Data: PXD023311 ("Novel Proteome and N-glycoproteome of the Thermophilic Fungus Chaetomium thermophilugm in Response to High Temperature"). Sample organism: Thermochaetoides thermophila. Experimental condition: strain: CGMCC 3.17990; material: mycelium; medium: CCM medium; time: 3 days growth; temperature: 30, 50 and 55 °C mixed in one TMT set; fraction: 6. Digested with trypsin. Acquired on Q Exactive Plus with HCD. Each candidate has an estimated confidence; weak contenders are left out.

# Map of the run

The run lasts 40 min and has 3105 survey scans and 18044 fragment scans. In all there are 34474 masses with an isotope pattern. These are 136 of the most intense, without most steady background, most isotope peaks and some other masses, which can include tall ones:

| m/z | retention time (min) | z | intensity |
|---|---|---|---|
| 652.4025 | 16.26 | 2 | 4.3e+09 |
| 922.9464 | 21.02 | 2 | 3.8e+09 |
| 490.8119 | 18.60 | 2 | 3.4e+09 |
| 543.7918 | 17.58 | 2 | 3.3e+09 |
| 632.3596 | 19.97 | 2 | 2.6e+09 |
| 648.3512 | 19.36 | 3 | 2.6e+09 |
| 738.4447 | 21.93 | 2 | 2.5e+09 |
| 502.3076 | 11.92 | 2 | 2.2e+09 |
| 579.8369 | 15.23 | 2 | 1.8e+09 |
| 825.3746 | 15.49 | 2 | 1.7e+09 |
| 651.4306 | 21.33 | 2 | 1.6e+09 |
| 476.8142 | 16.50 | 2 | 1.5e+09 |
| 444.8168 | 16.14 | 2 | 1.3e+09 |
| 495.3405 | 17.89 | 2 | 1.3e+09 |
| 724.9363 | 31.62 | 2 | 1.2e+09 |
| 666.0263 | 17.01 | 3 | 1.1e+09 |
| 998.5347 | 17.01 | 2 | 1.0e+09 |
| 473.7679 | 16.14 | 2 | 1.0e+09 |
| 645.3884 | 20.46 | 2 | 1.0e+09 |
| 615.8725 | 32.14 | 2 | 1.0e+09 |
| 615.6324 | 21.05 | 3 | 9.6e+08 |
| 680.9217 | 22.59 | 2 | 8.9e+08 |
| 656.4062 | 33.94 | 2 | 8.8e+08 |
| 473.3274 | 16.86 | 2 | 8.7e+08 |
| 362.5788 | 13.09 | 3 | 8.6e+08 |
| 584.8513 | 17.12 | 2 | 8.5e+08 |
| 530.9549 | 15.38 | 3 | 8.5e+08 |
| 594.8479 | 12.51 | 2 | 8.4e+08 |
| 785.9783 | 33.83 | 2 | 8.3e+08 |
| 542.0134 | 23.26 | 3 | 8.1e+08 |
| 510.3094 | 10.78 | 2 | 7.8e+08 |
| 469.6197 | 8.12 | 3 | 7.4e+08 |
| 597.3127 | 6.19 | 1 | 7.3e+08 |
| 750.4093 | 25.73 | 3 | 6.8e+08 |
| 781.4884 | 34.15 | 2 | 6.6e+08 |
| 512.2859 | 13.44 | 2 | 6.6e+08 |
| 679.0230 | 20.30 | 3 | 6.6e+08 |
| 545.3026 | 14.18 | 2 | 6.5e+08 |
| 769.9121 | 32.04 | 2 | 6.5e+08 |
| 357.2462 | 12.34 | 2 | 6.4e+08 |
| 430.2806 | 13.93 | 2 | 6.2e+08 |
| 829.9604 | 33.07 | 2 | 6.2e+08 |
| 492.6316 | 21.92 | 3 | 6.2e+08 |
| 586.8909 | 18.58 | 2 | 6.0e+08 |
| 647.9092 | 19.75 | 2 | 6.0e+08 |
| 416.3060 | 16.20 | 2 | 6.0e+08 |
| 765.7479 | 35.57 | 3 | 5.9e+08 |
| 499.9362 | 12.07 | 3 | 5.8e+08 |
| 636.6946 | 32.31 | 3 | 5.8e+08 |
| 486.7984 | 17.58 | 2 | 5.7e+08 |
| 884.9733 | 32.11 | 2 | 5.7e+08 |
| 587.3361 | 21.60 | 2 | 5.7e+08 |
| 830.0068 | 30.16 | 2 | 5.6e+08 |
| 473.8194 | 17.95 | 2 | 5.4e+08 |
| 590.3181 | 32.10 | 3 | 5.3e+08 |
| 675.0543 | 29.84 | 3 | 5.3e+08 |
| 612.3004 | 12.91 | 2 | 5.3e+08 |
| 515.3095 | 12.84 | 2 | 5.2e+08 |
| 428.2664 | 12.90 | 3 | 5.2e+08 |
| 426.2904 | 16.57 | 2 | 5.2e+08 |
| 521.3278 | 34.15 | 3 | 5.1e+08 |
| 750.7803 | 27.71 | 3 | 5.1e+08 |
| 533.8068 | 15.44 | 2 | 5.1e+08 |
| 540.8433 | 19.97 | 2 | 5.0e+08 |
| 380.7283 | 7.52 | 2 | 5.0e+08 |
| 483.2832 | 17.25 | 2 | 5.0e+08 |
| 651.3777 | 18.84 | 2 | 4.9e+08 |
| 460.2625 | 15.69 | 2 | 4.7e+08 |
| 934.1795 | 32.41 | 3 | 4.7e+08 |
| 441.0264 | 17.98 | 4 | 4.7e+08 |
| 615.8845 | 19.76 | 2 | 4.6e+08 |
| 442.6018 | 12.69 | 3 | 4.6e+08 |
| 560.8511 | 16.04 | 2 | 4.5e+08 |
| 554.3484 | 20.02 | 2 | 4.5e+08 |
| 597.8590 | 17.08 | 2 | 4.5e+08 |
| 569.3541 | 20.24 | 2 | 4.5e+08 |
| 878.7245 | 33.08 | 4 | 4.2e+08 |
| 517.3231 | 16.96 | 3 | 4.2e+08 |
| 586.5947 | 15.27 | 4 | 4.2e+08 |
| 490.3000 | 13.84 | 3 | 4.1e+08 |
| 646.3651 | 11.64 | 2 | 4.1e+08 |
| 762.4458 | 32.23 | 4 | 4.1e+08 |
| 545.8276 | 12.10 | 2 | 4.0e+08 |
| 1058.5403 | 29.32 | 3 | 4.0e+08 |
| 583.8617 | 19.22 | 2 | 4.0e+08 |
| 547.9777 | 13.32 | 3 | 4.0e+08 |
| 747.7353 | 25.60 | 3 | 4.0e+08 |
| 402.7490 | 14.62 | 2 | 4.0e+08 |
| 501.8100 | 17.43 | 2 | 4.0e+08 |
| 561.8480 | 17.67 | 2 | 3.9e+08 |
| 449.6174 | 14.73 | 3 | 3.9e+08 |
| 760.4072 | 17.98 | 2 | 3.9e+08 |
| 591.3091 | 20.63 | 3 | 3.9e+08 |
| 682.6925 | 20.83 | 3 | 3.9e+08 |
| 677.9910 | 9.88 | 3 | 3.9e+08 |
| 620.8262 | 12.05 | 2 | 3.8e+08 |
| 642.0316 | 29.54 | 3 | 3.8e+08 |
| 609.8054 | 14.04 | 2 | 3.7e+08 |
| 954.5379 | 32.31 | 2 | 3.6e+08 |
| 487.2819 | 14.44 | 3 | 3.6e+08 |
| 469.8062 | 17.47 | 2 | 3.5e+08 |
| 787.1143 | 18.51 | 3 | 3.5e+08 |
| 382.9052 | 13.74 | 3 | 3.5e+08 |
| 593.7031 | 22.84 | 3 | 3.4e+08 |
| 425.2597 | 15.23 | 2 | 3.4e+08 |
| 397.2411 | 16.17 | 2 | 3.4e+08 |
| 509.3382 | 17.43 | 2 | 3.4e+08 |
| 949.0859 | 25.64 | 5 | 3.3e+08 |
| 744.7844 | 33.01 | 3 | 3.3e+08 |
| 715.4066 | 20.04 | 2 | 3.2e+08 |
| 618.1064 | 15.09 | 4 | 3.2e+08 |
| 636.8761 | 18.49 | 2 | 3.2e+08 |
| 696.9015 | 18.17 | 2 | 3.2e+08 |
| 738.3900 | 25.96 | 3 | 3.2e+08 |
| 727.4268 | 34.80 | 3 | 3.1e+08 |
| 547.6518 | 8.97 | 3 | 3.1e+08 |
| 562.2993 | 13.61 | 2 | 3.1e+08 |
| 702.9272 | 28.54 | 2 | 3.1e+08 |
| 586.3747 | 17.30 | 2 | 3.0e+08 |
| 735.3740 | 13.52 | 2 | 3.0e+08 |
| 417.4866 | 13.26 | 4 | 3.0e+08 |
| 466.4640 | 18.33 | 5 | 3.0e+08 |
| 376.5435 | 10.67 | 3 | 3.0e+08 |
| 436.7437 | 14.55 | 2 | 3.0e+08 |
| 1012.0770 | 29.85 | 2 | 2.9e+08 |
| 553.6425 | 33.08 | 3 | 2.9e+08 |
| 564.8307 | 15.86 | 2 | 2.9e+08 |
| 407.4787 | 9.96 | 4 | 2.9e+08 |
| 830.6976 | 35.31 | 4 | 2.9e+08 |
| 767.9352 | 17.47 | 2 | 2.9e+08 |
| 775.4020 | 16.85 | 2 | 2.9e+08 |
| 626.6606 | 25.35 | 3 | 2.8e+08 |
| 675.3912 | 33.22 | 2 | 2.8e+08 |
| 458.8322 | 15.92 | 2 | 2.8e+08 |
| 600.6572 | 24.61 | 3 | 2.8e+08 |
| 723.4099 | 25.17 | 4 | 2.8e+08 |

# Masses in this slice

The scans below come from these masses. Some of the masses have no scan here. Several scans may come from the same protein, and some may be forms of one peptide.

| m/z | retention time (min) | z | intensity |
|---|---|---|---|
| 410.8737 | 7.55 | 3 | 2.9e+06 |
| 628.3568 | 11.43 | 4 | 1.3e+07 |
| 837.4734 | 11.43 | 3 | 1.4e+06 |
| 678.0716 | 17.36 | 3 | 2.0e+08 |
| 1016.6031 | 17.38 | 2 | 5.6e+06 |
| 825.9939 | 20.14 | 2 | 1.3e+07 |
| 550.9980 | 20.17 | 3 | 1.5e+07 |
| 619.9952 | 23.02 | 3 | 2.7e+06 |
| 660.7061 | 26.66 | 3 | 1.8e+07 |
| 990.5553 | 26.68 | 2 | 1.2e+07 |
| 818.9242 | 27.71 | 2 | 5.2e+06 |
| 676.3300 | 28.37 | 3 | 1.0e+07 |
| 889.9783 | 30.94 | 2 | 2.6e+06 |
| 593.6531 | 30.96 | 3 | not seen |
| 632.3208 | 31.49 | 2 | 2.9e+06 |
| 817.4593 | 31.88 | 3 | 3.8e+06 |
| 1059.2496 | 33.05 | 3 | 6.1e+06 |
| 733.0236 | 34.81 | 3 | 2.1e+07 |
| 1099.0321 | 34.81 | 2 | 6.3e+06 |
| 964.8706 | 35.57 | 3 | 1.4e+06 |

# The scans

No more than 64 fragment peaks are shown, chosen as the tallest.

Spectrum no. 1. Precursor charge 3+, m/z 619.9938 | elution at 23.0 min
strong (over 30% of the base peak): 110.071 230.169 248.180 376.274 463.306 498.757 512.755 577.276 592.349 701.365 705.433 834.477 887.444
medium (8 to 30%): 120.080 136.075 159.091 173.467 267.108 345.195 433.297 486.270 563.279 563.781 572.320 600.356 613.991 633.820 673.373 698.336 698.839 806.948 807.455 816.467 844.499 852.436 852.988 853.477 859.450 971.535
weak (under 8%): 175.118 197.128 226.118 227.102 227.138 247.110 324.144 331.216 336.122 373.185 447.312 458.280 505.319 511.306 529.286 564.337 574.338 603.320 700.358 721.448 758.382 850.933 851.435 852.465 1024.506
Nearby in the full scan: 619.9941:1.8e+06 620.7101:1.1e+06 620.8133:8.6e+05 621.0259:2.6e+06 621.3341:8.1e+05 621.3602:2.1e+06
Assignment: [TMT6plex]-DIGGEWHELESK[TMT6plex], 99%
From: cyclin-dependent kinase (CTHT_0028450, G0S7Q5, Chaetomium thermophilum)
Peak assignments: y(1) 376.27, y(2) 463.31, y(3) 592.35, y(4) 705.43, y(5) 834.48, y(6) 971.54, y(6)²⁺ 486.27, b(1) 345.20, b(2) 458.28, b(4) 572.32, b(5) 701.37, b(6) 887.44, b(7) 1024.51, b(7)²⁺ 512.76, b(8)²⁺ 577.28, b(9)²⁺ 633.82, b(10)²⁺ 698.34, y(3)-H2O 574.34, y(5)-H2O 816.47, a(5) 673.37, a(6) 859.45, parent-H2O³⁺ 613.99, internal HE 267.11, internal WH 324.14, imm H 110.07, imm W 159.09, whole tag 230.17, b(10)²⁺+i 698.84

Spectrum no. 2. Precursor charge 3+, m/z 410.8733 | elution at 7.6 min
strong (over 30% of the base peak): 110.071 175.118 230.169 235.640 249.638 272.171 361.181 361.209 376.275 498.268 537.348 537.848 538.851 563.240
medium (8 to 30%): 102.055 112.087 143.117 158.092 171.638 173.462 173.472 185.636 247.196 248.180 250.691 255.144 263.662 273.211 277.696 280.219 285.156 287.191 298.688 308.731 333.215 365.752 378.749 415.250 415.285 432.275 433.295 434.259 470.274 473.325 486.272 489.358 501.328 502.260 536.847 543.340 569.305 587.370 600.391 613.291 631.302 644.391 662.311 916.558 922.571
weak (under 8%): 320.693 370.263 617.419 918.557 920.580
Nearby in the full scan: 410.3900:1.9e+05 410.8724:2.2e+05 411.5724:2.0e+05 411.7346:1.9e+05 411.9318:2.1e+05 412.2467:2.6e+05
Assignment: [TMT6plex]-MHAVSDGER, 99%
From: ABC transporter domain-containing protein (CTHT_0061890, G0SFF8, Chaetomium thermophilum)
Peak assignments: y(1) 175.12, y(3) 361.18, y(5) 563.24, y(6) 662.31, b(1) 361.21, b(2) 498.27, b(2)²⁺ 249.64, b(3) 569.31, b(3)²⁺ 285.16, y(1)-NH3 158.09, a(1) 333.22, a(2) 470.27, imm E 102.06, imm H 110.07, imm R-NH3 112.09, whole tag 230.17

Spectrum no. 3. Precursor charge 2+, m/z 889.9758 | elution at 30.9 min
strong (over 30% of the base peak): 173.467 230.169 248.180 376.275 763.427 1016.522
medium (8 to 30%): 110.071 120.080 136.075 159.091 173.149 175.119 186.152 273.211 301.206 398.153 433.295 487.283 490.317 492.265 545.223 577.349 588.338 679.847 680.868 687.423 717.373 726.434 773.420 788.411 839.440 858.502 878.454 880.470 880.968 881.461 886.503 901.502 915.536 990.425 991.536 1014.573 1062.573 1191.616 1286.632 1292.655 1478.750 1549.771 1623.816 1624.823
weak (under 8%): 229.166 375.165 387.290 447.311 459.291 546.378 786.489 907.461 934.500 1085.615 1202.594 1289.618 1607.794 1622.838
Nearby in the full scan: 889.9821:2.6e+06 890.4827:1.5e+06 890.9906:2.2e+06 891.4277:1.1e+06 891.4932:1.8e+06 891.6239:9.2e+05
Assignment: no peptide assigned

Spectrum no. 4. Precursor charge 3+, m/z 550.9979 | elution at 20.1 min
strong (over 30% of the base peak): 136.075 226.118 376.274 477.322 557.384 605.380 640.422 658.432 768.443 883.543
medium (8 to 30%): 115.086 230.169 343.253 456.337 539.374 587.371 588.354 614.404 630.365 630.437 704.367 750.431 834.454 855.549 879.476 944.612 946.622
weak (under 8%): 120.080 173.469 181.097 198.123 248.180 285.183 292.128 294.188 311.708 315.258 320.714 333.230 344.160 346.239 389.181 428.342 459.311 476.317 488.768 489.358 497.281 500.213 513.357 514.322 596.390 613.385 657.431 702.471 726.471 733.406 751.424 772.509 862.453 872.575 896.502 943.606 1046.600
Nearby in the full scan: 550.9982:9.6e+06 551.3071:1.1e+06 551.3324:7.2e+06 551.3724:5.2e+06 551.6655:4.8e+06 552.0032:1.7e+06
Assignment: [TMT6plex]-LITTPQYQTK[TMT6plex], 99%
From: Hemerythrin-like domain-containing protein (CTHT_0055400, G0SC01, Chaetomium thermophilum)
Peak assignments: y(1) 376.27, y(2) 477.32, y(3) 605.38, y(4) 768.44, y(5) 896.50, y(6)²⁺ 497.28, b(1) 343.25, b(2) 456.34, b(3) 557.38, b(4) 658.43, b(6) 883.54, b(7) 1046.60, y(2)-H2O 459.31, y(3)-H2O 587.37, y(3)-NH3 588.35, y(3)-H2O²⁺ 294.19, y(4)-H2O 750.43, y(4)-NH3 751.42, y(5)-NH3 879.48, y(6)-NH3²⁺ 488.77, b(3)-H2O 539.37, b(4)-H2O 640.42, a(1) 315.26, a(2) 428.34, a(4) 630.44, a(6) 855.55, internal PQ-CO 198.12, internal PQ 226.12, internal QY 292.13, internal PQY 389.18, imm Y 136.08, whole tag 230.17

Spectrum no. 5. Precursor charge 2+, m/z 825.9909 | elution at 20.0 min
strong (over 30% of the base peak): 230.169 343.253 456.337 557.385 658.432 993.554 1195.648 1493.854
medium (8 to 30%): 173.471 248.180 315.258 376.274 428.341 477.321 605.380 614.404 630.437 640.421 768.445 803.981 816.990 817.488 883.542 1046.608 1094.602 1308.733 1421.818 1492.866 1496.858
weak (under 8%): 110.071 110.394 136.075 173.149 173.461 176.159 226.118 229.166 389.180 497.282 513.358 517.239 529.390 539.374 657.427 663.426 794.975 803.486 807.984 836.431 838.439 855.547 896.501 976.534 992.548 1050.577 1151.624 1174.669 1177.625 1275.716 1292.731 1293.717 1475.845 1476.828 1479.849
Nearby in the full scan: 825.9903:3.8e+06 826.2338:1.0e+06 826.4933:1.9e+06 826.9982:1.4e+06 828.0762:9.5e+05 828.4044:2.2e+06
Same neutral mass as scan 4, at another charge and at about the same time. Recurring here: that scan's b(6), b(7), y(1), y(2), y(3), y(4), y(5) and y(6)²⁺.
Assignment: [TMT6plex]-LITTPQYQTK[TMT6plex], 99%
From: Hemerythrin-like domain-containing protein (CTHT_0055400, G0SC01, Chaetomium thermophilum)
Peak assignments: y(1) 376.27, y(2) 477.32, y(3) 605.38, y(4) 768.45, y(5) 896.50, y(6) 993.55, y(6)²⁺ 497.28, y(7) 1094.60, y(8) 1195.65, y(9) 1308.73, b(1) 343.25, b(2) 456.34, b(3) 557.39, b(4) 658.43, b(6) 883.54, b(7) 1046.61, b(8) 1174.67, b(9) 1275.72, y(6)-NH3 976.53, b(3)-H2O 539.37, b(4)-H2O 640.42, a(1) 315.26, a(2) 428.34, a(3) 529.39, a(4) 630.44, a(6) 855.55, parent-H2O²⁺ 816.99, parent-NH3²⁺ 817.49, internal PQ 226.12, internal PQY 389.18, internal PQYQ 517.24, imm Y 136.08, whole tag 230.17

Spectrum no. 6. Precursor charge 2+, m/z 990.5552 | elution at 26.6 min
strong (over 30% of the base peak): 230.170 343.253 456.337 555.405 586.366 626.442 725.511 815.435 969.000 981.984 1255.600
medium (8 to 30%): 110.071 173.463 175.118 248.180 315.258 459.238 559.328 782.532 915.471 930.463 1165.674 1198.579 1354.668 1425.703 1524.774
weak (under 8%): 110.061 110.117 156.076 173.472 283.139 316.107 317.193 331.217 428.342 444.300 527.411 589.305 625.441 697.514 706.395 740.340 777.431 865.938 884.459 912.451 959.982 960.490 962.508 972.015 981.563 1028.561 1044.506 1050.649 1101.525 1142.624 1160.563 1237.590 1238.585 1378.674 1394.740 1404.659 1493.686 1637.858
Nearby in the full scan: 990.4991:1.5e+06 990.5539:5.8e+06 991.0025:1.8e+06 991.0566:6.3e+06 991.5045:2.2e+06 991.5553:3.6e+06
Assignment: [TMT6plex]-ILVAVGPGNN[Deamidated]GGDGLVAAR, 99%
From: NAD(P)H-hydrate epimerase (CTHT_0010540, G0S0M4, Chaetomium thermophilum)
Peak assignments: y(1) 175.12, y(3) 317.19, y(6) 586.37, y(9) 815.44, y(10) 930.46, y(11) 1044.51, y(12) 1101.53, y(13) 1198.58, y(14) 1255.60, y(15) 1354.67, y(16) 1425.70, y(17) 1524.77, y(18) 1637.86, b(1) 343.25, b(2) 456.34, b(3) 555.41, b(4) 626.44, b(5) 725.51, b(6) 782.53, b(9) 1050.65, b(10) 1165.67, b(13) 1394.74, y(10)-H2O 912.45, y(14)-H2O 1237.59, y(14)-NH3 1238.59, a(1) 315.26, a(2) 428.34, a(3) 527.41, a(5) 697.51, whole tag 230.17

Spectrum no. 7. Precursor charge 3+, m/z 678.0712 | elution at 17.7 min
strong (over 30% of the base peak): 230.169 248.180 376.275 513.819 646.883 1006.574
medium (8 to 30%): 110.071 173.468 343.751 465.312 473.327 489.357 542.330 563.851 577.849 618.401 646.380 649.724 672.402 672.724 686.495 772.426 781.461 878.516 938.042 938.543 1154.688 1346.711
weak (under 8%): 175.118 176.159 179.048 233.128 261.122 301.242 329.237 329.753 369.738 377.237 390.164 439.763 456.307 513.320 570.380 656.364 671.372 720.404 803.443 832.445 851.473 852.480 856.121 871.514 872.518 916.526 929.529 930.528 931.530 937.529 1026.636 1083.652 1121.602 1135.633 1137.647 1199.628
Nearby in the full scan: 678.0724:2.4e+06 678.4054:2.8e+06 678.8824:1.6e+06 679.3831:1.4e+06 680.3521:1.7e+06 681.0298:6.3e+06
Assignment: no confident match

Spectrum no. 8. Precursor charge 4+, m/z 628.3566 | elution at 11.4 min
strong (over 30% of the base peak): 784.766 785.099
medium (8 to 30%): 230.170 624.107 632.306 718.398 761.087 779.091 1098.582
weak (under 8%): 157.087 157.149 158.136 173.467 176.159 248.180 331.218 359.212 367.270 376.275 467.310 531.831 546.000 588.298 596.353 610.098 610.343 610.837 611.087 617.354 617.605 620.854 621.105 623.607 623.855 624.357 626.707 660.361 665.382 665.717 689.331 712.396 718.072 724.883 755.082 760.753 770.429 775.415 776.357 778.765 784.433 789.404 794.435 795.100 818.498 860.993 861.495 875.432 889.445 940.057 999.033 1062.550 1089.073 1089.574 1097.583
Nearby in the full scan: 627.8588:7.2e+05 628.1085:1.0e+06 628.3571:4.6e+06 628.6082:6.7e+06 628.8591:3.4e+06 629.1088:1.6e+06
Assignment: [TMT6plex]-EGTDGSVSK[TMT6plex]EEAEK[TMT6plex]K[TMT6plex], 99%
From: pyridoxal kinase (CTHT_0061020, G0SF71, Chaetomium thermophilum)
Peak assignments: y(1) 376.28, y(2)²⁺ 367.27, y(4)²⁺ 467.31, y(5)²⁺ 531.83, y(6)²⁺ 596.35, y(8)²⁺ 818.50, y(8)³⁺ 546.00, y(11)²⁺ 940.06, y(12)³⁺ 665.38, y(14)³⁺ 718.07, b(1) 359.21, b(4) 632.31, b(5) 689.33, b(6) 776.36, b(7) 875.43, b(9)²⁺ 660.36, b(10)²⁺ 724.88, b(11)²⁺ 789.40, b(13)²⁺ 889.45, a(1) 331.22, parent-H2O⁴⁺ 623.86, parent-NH3⁴⁺ 624.11, whole tag 230.17, parent-NH3⁴⁺+i 624.36, y(12)³⁺+i 665.72

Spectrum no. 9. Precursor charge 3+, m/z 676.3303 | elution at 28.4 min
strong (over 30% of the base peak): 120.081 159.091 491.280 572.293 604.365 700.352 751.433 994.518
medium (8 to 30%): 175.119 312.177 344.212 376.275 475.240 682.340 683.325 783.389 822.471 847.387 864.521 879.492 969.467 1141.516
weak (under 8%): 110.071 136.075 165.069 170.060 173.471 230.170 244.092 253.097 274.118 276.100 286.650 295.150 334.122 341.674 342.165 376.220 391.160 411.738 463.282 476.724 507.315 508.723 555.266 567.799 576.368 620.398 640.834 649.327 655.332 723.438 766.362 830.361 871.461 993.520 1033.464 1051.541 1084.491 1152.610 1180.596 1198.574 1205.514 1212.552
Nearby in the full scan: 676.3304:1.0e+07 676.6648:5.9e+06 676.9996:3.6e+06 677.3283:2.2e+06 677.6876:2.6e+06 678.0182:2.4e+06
Assignment: [TMT6plex]-NFLFAGDWM[Oxidation]QPYHR, 99%
From: Carboxypeptidase (CTHT_0026440, G0S6J5, Chaetomium thermophilum)
Peak assignments: y(1) 175.12, y(2) 312.18, y(3) 475.24, y(4) 572.29, y(4)²⁺ 286.65, y(5) 700.35, y(6) 847.39, y(7) 1033.46, y(9) 1205.51, b(1) 344.21, b(2) 491.28, b(3) 604.37, b(4) 751.43, b(5) 822.47, b(6) 879.49, b(7) 994.52, b(8) 1180.60, y(2)-NH3 295.15, y(4)-NH3 555.27, y(5)-NH3 683.33, y(5)-NH3²⁺ 342.17, y(6)-CH4SO 783.39, y(6)-NH3 830.36, y(7)-CH4SO 969.47, y(7)-NH3²⁺ 508.72, y(8)-CH4SO 1084.49, y(9)-CH4SO 1141.52, y(10)-CH4SO 1212.55, a(2) 463.28, a(3) 576.37, a(4) 723.44, internal AGD 244.09, internal M[Oxidation]Q 276.10, internal WM[Oxidation] 334.12, internal FAGD 391.16, imm H 110.07, imm F 120.08, imm Y 136.08, imm W 159.09, whole tag 230.17

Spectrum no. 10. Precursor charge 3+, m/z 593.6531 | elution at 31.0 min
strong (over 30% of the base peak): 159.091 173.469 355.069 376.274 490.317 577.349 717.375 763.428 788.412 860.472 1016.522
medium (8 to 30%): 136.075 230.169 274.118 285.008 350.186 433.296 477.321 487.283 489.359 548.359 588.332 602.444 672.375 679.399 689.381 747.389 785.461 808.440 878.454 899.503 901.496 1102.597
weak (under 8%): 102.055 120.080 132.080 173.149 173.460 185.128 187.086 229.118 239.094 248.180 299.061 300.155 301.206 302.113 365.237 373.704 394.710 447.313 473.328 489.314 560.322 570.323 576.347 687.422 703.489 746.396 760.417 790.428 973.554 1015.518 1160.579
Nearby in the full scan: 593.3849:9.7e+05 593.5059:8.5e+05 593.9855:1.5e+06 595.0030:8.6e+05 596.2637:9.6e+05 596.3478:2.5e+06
Assignment: no peptide assigned

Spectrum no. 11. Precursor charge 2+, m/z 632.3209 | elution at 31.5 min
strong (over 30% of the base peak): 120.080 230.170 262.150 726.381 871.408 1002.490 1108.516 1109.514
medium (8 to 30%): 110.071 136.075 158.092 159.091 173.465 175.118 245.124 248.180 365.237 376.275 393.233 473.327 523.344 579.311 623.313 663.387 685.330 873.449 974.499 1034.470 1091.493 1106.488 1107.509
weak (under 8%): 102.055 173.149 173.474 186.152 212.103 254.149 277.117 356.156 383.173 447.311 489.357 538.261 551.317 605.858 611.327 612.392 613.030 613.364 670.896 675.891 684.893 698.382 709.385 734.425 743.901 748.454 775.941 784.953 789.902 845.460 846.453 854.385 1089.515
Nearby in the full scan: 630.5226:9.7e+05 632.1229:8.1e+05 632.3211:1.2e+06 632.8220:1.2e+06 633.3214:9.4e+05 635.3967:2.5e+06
Assignment: [TMT6plex]-YWFFESR, 99%
From: Carboxypeptidase (CTHT_0026440, G0S6J5, Chaetomium thermophilum)
Peak assignments: y(1) 175.12, y(2) 262.15, y(4) 538.26, y(5) 685.33, y(6) 871.41, b(1) 393.23, b(2) 579.31, b(3) 726.38, b(4) 873.45, b(5) 1002.49, b(6) 1089.52, y(1)-NH3 158.09, y(2)-NH3 245.12, y(6)-NH3 854.39, a(1) 365.24, a(2) 551.32, a(3) 698.38, a(5) 974.50, parent-H2O²⁺ 623.31, internal FE 277.12, imm E 102.06, imm F 120.08, imm Y 136.08, imm W 159.09, whole tag 230.17

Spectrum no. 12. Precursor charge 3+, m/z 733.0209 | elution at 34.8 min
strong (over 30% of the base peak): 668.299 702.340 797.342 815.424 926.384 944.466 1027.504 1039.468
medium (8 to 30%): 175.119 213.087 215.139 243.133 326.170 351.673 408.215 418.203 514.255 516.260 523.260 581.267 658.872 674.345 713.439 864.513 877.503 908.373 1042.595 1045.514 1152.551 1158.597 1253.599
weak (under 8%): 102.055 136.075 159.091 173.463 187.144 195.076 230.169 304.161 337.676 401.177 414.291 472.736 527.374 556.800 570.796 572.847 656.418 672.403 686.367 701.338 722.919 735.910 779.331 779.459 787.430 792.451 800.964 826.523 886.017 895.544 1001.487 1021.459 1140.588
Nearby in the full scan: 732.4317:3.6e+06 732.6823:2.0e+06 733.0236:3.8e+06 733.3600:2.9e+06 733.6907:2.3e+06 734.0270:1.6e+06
Assignment: [TMT6plex]-DNGWIETLLEESYNER, 99%
From: Alternative oxidase (CTHT_0031430, G0S4L5, Chaetomium thermophilum)
Peak assignments: y(1) 175.12, y(2) 304.16, y(3) 418.20, y(4) 581.27, y(5) 668.30, y(6) 797.34, y(7) 926.38, y(8) 1039.47, y(9) 1152.55, y(10) 1253.60, b(3) 516.26, b(4) 702.34, b(5) 815.42, b(6) 944.47, b(7) 1045.51, b(8) 1158.60, y(3)-NH3 401.18, y(6)-H2O 779.33, y(7)-H2O 908.37, y(8)-H2O 1021.46, b(7)-H2O 1027.50, b(8)-H2O 1140.59, a(4) 674.35, a(5) 787.43, internal TL-CO 187.14, internal TL 215.14, internal IE 243.13, imm E 102.06, imm Y 136.08, imm W 159.09, whole tag 230.17

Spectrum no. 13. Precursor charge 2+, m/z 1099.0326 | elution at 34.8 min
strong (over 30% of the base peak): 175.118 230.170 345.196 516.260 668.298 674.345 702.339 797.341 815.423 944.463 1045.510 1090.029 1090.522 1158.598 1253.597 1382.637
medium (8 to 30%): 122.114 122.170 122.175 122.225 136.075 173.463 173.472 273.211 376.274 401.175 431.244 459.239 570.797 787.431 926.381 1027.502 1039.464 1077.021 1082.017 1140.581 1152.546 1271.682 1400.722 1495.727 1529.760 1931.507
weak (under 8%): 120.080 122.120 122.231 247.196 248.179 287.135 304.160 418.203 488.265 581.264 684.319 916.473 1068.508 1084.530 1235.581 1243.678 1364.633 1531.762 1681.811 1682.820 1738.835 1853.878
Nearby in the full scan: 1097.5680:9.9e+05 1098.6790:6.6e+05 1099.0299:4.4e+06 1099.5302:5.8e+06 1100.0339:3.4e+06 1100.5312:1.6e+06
Same neutral mass as scan 12, at another charge and at about the same time. Shared peaks include that scan's y(3), y(4), y(5), y(6), y(7), y(8), y(9) and y(10).
Assignment: [TMT6plex]-DNGWIETLLEESYNER, 99%
From: Alternative oxidase (CTHT_0031430, G0S4L5, Chaetomium thermophilum)
Peak assignments: y(1) 175.12, y(2) 304.16, y(3) 418.20, y(4) 581.26, y(5) 668.30, y(6) 797.34, y(7) 926.38, y(8) 1039.46, y(9) 1152.55, y(10) 1253.60, y(11) 1382.64, y(12) 1495.73, y(13) 1681.81, y(14) 1738.84, b(1) 345.20, b(2) 459.24, b(3) 516.26, b(4) 702.34, b(5) 815.42, b(6) 944.46, b(7) 1045.51, b(8) 1158.60, b(9) 1271.68, b(10) 1400.72, b(11) 1529.76, y(2)-NH3 287.14, y(3)-NH3 401.18, y(10)-H2O 1235.58, y(11)-H2O 1364.63, b(7)-H2O 1027.50, b(8)-H2O 1140.58, a(2) 431.24, a(3) 488.27, a(4) 674.35, a(5) 787.43, a(6) 916.47, a(9) 1243.68, parent-H2O²⁺ 1090.03, parent-NH3²⁺ 1090.52, imm Y 136.08, whole tag 230.17, y(13)+i 1682.82

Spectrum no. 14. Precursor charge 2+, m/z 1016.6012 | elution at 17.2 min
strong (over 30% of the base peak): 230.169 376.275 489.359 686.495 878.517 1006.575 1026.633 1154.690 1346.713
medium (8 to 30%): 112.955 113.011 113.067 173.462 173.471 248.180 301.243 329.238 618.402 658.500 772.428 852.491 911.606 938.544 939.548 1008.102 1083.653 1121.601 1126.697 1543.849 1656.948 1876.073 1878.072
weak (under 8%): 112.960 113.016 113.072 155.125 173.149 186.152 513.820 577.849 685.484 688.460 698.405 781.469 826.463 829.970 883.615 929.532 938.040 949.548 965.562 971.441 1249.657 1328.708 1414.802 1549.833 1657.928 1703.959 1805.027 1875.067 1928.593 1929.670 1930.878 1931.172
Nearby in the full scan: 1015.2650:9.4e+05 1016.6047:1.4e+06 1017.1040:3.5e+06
Assignment: unassigned

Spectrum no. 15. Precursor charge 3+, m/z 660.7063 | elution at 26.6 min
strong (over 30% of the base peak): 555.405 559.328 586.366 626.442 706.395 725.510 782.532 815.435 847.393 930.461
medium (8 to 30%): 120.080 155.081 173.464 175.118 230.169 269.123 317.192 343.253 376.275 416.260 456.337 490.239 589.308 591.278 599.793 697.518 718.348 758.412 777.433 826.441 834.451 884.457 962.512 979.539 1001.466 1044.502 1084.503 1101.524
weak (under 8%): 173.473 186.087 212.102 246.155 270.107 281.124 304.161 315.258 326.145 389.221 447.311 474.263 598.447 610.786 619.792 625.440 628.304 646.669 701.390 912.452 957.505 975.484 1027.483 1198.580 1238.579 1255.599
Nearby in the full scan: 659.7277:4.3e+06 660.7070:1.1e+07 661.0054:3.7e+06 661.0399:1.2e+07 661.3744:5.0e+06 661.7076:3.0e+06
Same neutral mass as scan 6, in a different charge state and at about the same time. Shared peaks include scan 6's y(3), y(6), y(9), y(10), y(11), y(12), y(13) and y(14).
Assignment: [TMT6plex]-ILVAVGPGNN[Deamidated]GGDGLVAAR, 98%
From: NAD(P)H-hydrate epimerase (CTHT_0010540, G0S0M4, Chaetomium thermophilum)
Peak assignments: y(1) 175.12, y(2) 246.16, y(3) 317.19, y(4) 416.26, y(6) 586.37, y(7) 701.39, y(8) 758.41, y(9) 815.44, y(10) 930.46, y(11) 1044.50, y(12) 1101.52, y(13) 1198.58, y(13)²⁺ 599.79, y(14) 1255.60, y(14)²⁺ 628.30, b(1) 343.25, b(2) 456.34, b(3) 555.41, b(4) 626.44, b(5) 725.51, b(6) 782.53, y(10)-H2O 912.45, y(11)-NH3 1027.48, y(12)-NH3 1084.50, y(13)-NH3²⁺ 591.28, y(14)-NH3 1238.58, y(14)-NH3²⁺ 619.79, a(1) 315.26, a(4) 598.45, a(5) 697.52, internal GP 155.08, internal GPG 212.10, internal PGN 269.12, internal GPGN 326.15, whole tag 230.17

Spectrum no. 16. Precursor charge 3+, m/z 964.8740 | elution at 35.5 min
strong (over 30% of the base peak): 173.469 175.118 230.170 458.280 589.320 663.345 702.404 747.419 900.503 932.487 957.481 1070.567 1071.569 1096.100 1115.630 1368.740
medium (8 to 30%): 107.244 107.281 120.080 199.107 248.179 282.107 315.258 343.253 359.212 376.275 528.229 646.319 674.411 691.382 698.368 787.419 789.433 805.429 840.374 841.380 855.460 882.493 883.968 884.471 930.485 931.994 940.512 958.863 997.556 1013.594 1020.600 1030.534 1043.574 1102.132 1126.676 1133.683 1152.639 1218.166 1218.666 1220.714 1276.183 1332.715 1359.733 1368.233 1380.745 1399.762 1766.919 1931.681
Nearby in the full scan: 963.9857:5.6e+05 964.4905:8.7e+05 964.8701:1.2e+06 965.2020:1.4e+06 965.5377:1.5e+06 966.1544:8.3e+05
Assignment: [TMT6plex]-IDMLPTLLGTDLC[Carbamidomethyl]SLK[TMT6plex]PYVER, 90%
From: Chromosome disjunction protein 3 (CTHT_0060020, G0SEX3, Chaetomium thermophilum)
Peak assignments: y(1) 175.12, y(5) 663.35, y(6) 1020.60, y(7) 1133.68, y(8) 1220.71, y(9) 1380.75, y(10)²⁺ 747.42, y(12)²⁺ 855.46, y(13) 1766.92, y(13)²⁺ 883.97, y(14)²⁺ 940.51, y(17)²⁺ 1096.10, y(18)²⁺ 1152.64, y(19)²⁺ 1218.17, b(1) 343.25, b(2) 458.28, b(3) 589.32, b(4) 702.40, b(6) 900.50, b(7) 1013.59, b(8) 1126.68, b(11) 1399.76, b(16)²⁺ 1115.63, b(20)²⁺ 1359.73, y(5)-NH3 646.32, y(14)-NH3²⁺ 931.99, b(6)-H2O 882.49, a(1) 315.26, a(4) 674.41, parent-H2O³⁺ 958.86, internal PT 199.11, whole tag 230.17, y(13)²⁺+i 884.47, y(19)²⁺+i 1218.67

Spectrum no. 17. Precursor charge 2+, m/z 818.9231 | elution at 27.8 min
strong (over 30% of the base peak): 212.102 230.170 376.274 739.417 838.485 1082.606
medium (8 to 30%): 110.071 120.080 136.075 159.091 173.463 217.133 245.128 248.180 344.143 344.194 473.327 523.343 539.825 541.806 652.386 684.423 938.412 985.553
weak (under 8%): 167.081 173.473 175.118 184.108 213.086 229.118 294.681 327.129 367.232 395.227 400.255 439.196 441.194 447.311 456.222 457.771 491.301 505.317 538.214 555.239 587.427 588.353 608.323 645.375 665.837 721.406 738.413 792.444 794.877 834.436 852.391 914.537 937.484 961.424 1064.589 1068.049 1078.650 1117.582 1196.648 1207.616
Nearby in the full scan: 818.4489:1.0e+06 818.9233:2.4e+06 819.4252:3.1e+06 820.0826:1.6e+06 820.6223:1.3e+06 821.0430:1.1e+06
Assignment: LDDPNPFVSEFK[TMT6plex], 99%
From: Alternative oxidase (CTHT_0031430, G0S4L5, Chaetomium thermophilum)
Peak assignments: y(1) 376.27, y(2) 523.34, y(3) 652.39, y(4) 739.42, y(5) 838.49, y(6) 985.55, y(7) 1082.61, y(7)²⁺ 541.81, y(8) 1196.65, b(2) 229.12, b(3) 344.14, b(4) 441.19, b(5) 555.24, y(4)-H2O 721.41, y(7)-H2O 1064.59, b(5)-NH3 538.21, internal PN-CO 184.11, internal PN 212.10, internal DP 213.09, internal PF-CO 217.13, internal PF 245.13, internal DPN 327.13, internal PFV 344.19, internal PNPF 456.22, imm F 120.08, whole tag 230.17

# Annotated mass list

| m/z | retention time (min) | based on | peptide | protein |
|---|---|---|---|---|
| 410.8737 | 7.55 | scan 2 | [TMT6plex]-MHAVSDGER | ABC transporter domain-containing protein (G0SFF8) |
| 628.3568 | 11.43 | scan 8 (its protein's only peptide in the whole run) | [TMT6plex]-EGTDGSVSK[TMT6plex]EEAEK[TMT6plex]K[TMT6plex] | pyridoxal kinase (G0SF71) (rests on one peptide) |
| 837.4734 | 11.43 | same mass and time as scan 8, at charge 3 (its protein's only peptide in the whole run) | [TMT6plex]-EGTDGSVSK[TMT6plex]EEAEK[TMT6plex]K[TMT6plex] | pyridoxal kinase (G0SF71) (rests on one peptide) |
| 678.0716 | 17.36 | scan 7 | no label | - |
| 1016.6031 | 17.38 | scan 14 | no label | - |
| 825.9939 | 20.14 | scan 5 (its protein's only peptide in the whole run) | [TMT6plex]-LITTPQYQTK[TMT6plex] | Hemerythrin-like domain-containing protein (G0SC01) (rests on one peptide) |
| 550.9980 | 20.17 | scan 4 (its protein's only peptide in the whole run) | [TMT6plex]-LITTPQYQTK[TMT6plex] | Hemerythrin-like domain-containing protein (G0SC01) (rests on one peptide) |
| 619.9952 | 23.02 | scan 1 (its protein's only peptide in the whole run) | [TMT6plex]-DIGGEWHELESK[TMT6plex] | cyclin-dependent kinase (G0S7Q5) (rests on one peptide) |
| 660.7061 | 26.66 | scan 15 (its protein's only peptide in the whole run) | [TMT6plex]-ILVAVGPGNN[Deamidated]GGDGLVAAR | NAD(P)H-hydrate epimerase (G0S0M4) (rests on one peptide) |
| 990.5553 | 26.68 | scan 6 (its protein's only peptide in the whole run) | [TMT6plex]-ILVAVGPGNN[Deamidated]GGDGLVAAR | NAD(P)H-hydrate epimerase (G0S0M4) (rests on one peptide) |
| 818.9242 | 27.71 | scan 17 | LDDPNPFVSEFK[TMT6plex] | Alternative oxidase (G0S4L5) |
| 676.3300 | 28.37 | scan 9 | [TMT6plex]-NFLFAGDWM[Oxidation]QPYHR | Carboxypeptidase (G0S6J5) |
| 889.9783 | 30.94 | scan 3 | no label | - |
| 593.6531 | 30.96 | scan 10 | no label | - |
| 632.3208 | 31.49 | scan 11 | [TMT6plex]-YWFFESR | Carboxypeptidase (G0S6J5) |
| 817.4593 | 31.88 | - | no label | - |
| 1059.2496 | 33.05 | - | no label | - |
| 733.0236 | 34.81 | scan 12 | [TMT6plex]-DNGWIETLLEESYNER | Alternative oxidase (G0S4L5) |
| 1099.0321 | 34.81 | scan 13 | [TMT6plex]-DNGWIETLLEESYNER | Alternative oxidase (G0S4L5) |
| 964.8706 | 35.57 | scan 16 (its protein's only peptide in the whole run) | [TMT6plex]-IDMLPTLLGTDLC[Carbamidomethyl]SLK[TMT6plex]PYVER | Chromosome disjunction protein 3 (G0SEX3) (rests on one peptide) |

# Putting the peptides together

- Scans 9 and 11: 2 peptides of Carboxypeptidase (CTHT_0026440, G0S6J5, Chaetomium thermophilum). These scans cover residues 167-173 and 438-451 of its 554 residues.
- Scans 12, 13 and 17: 2 peptides of Alternative oxidase (CTHT_0031430, G0S4L5, Chaetomium thermophilum). These scans cover residues 51-66 and 188-199 of its 221 residues.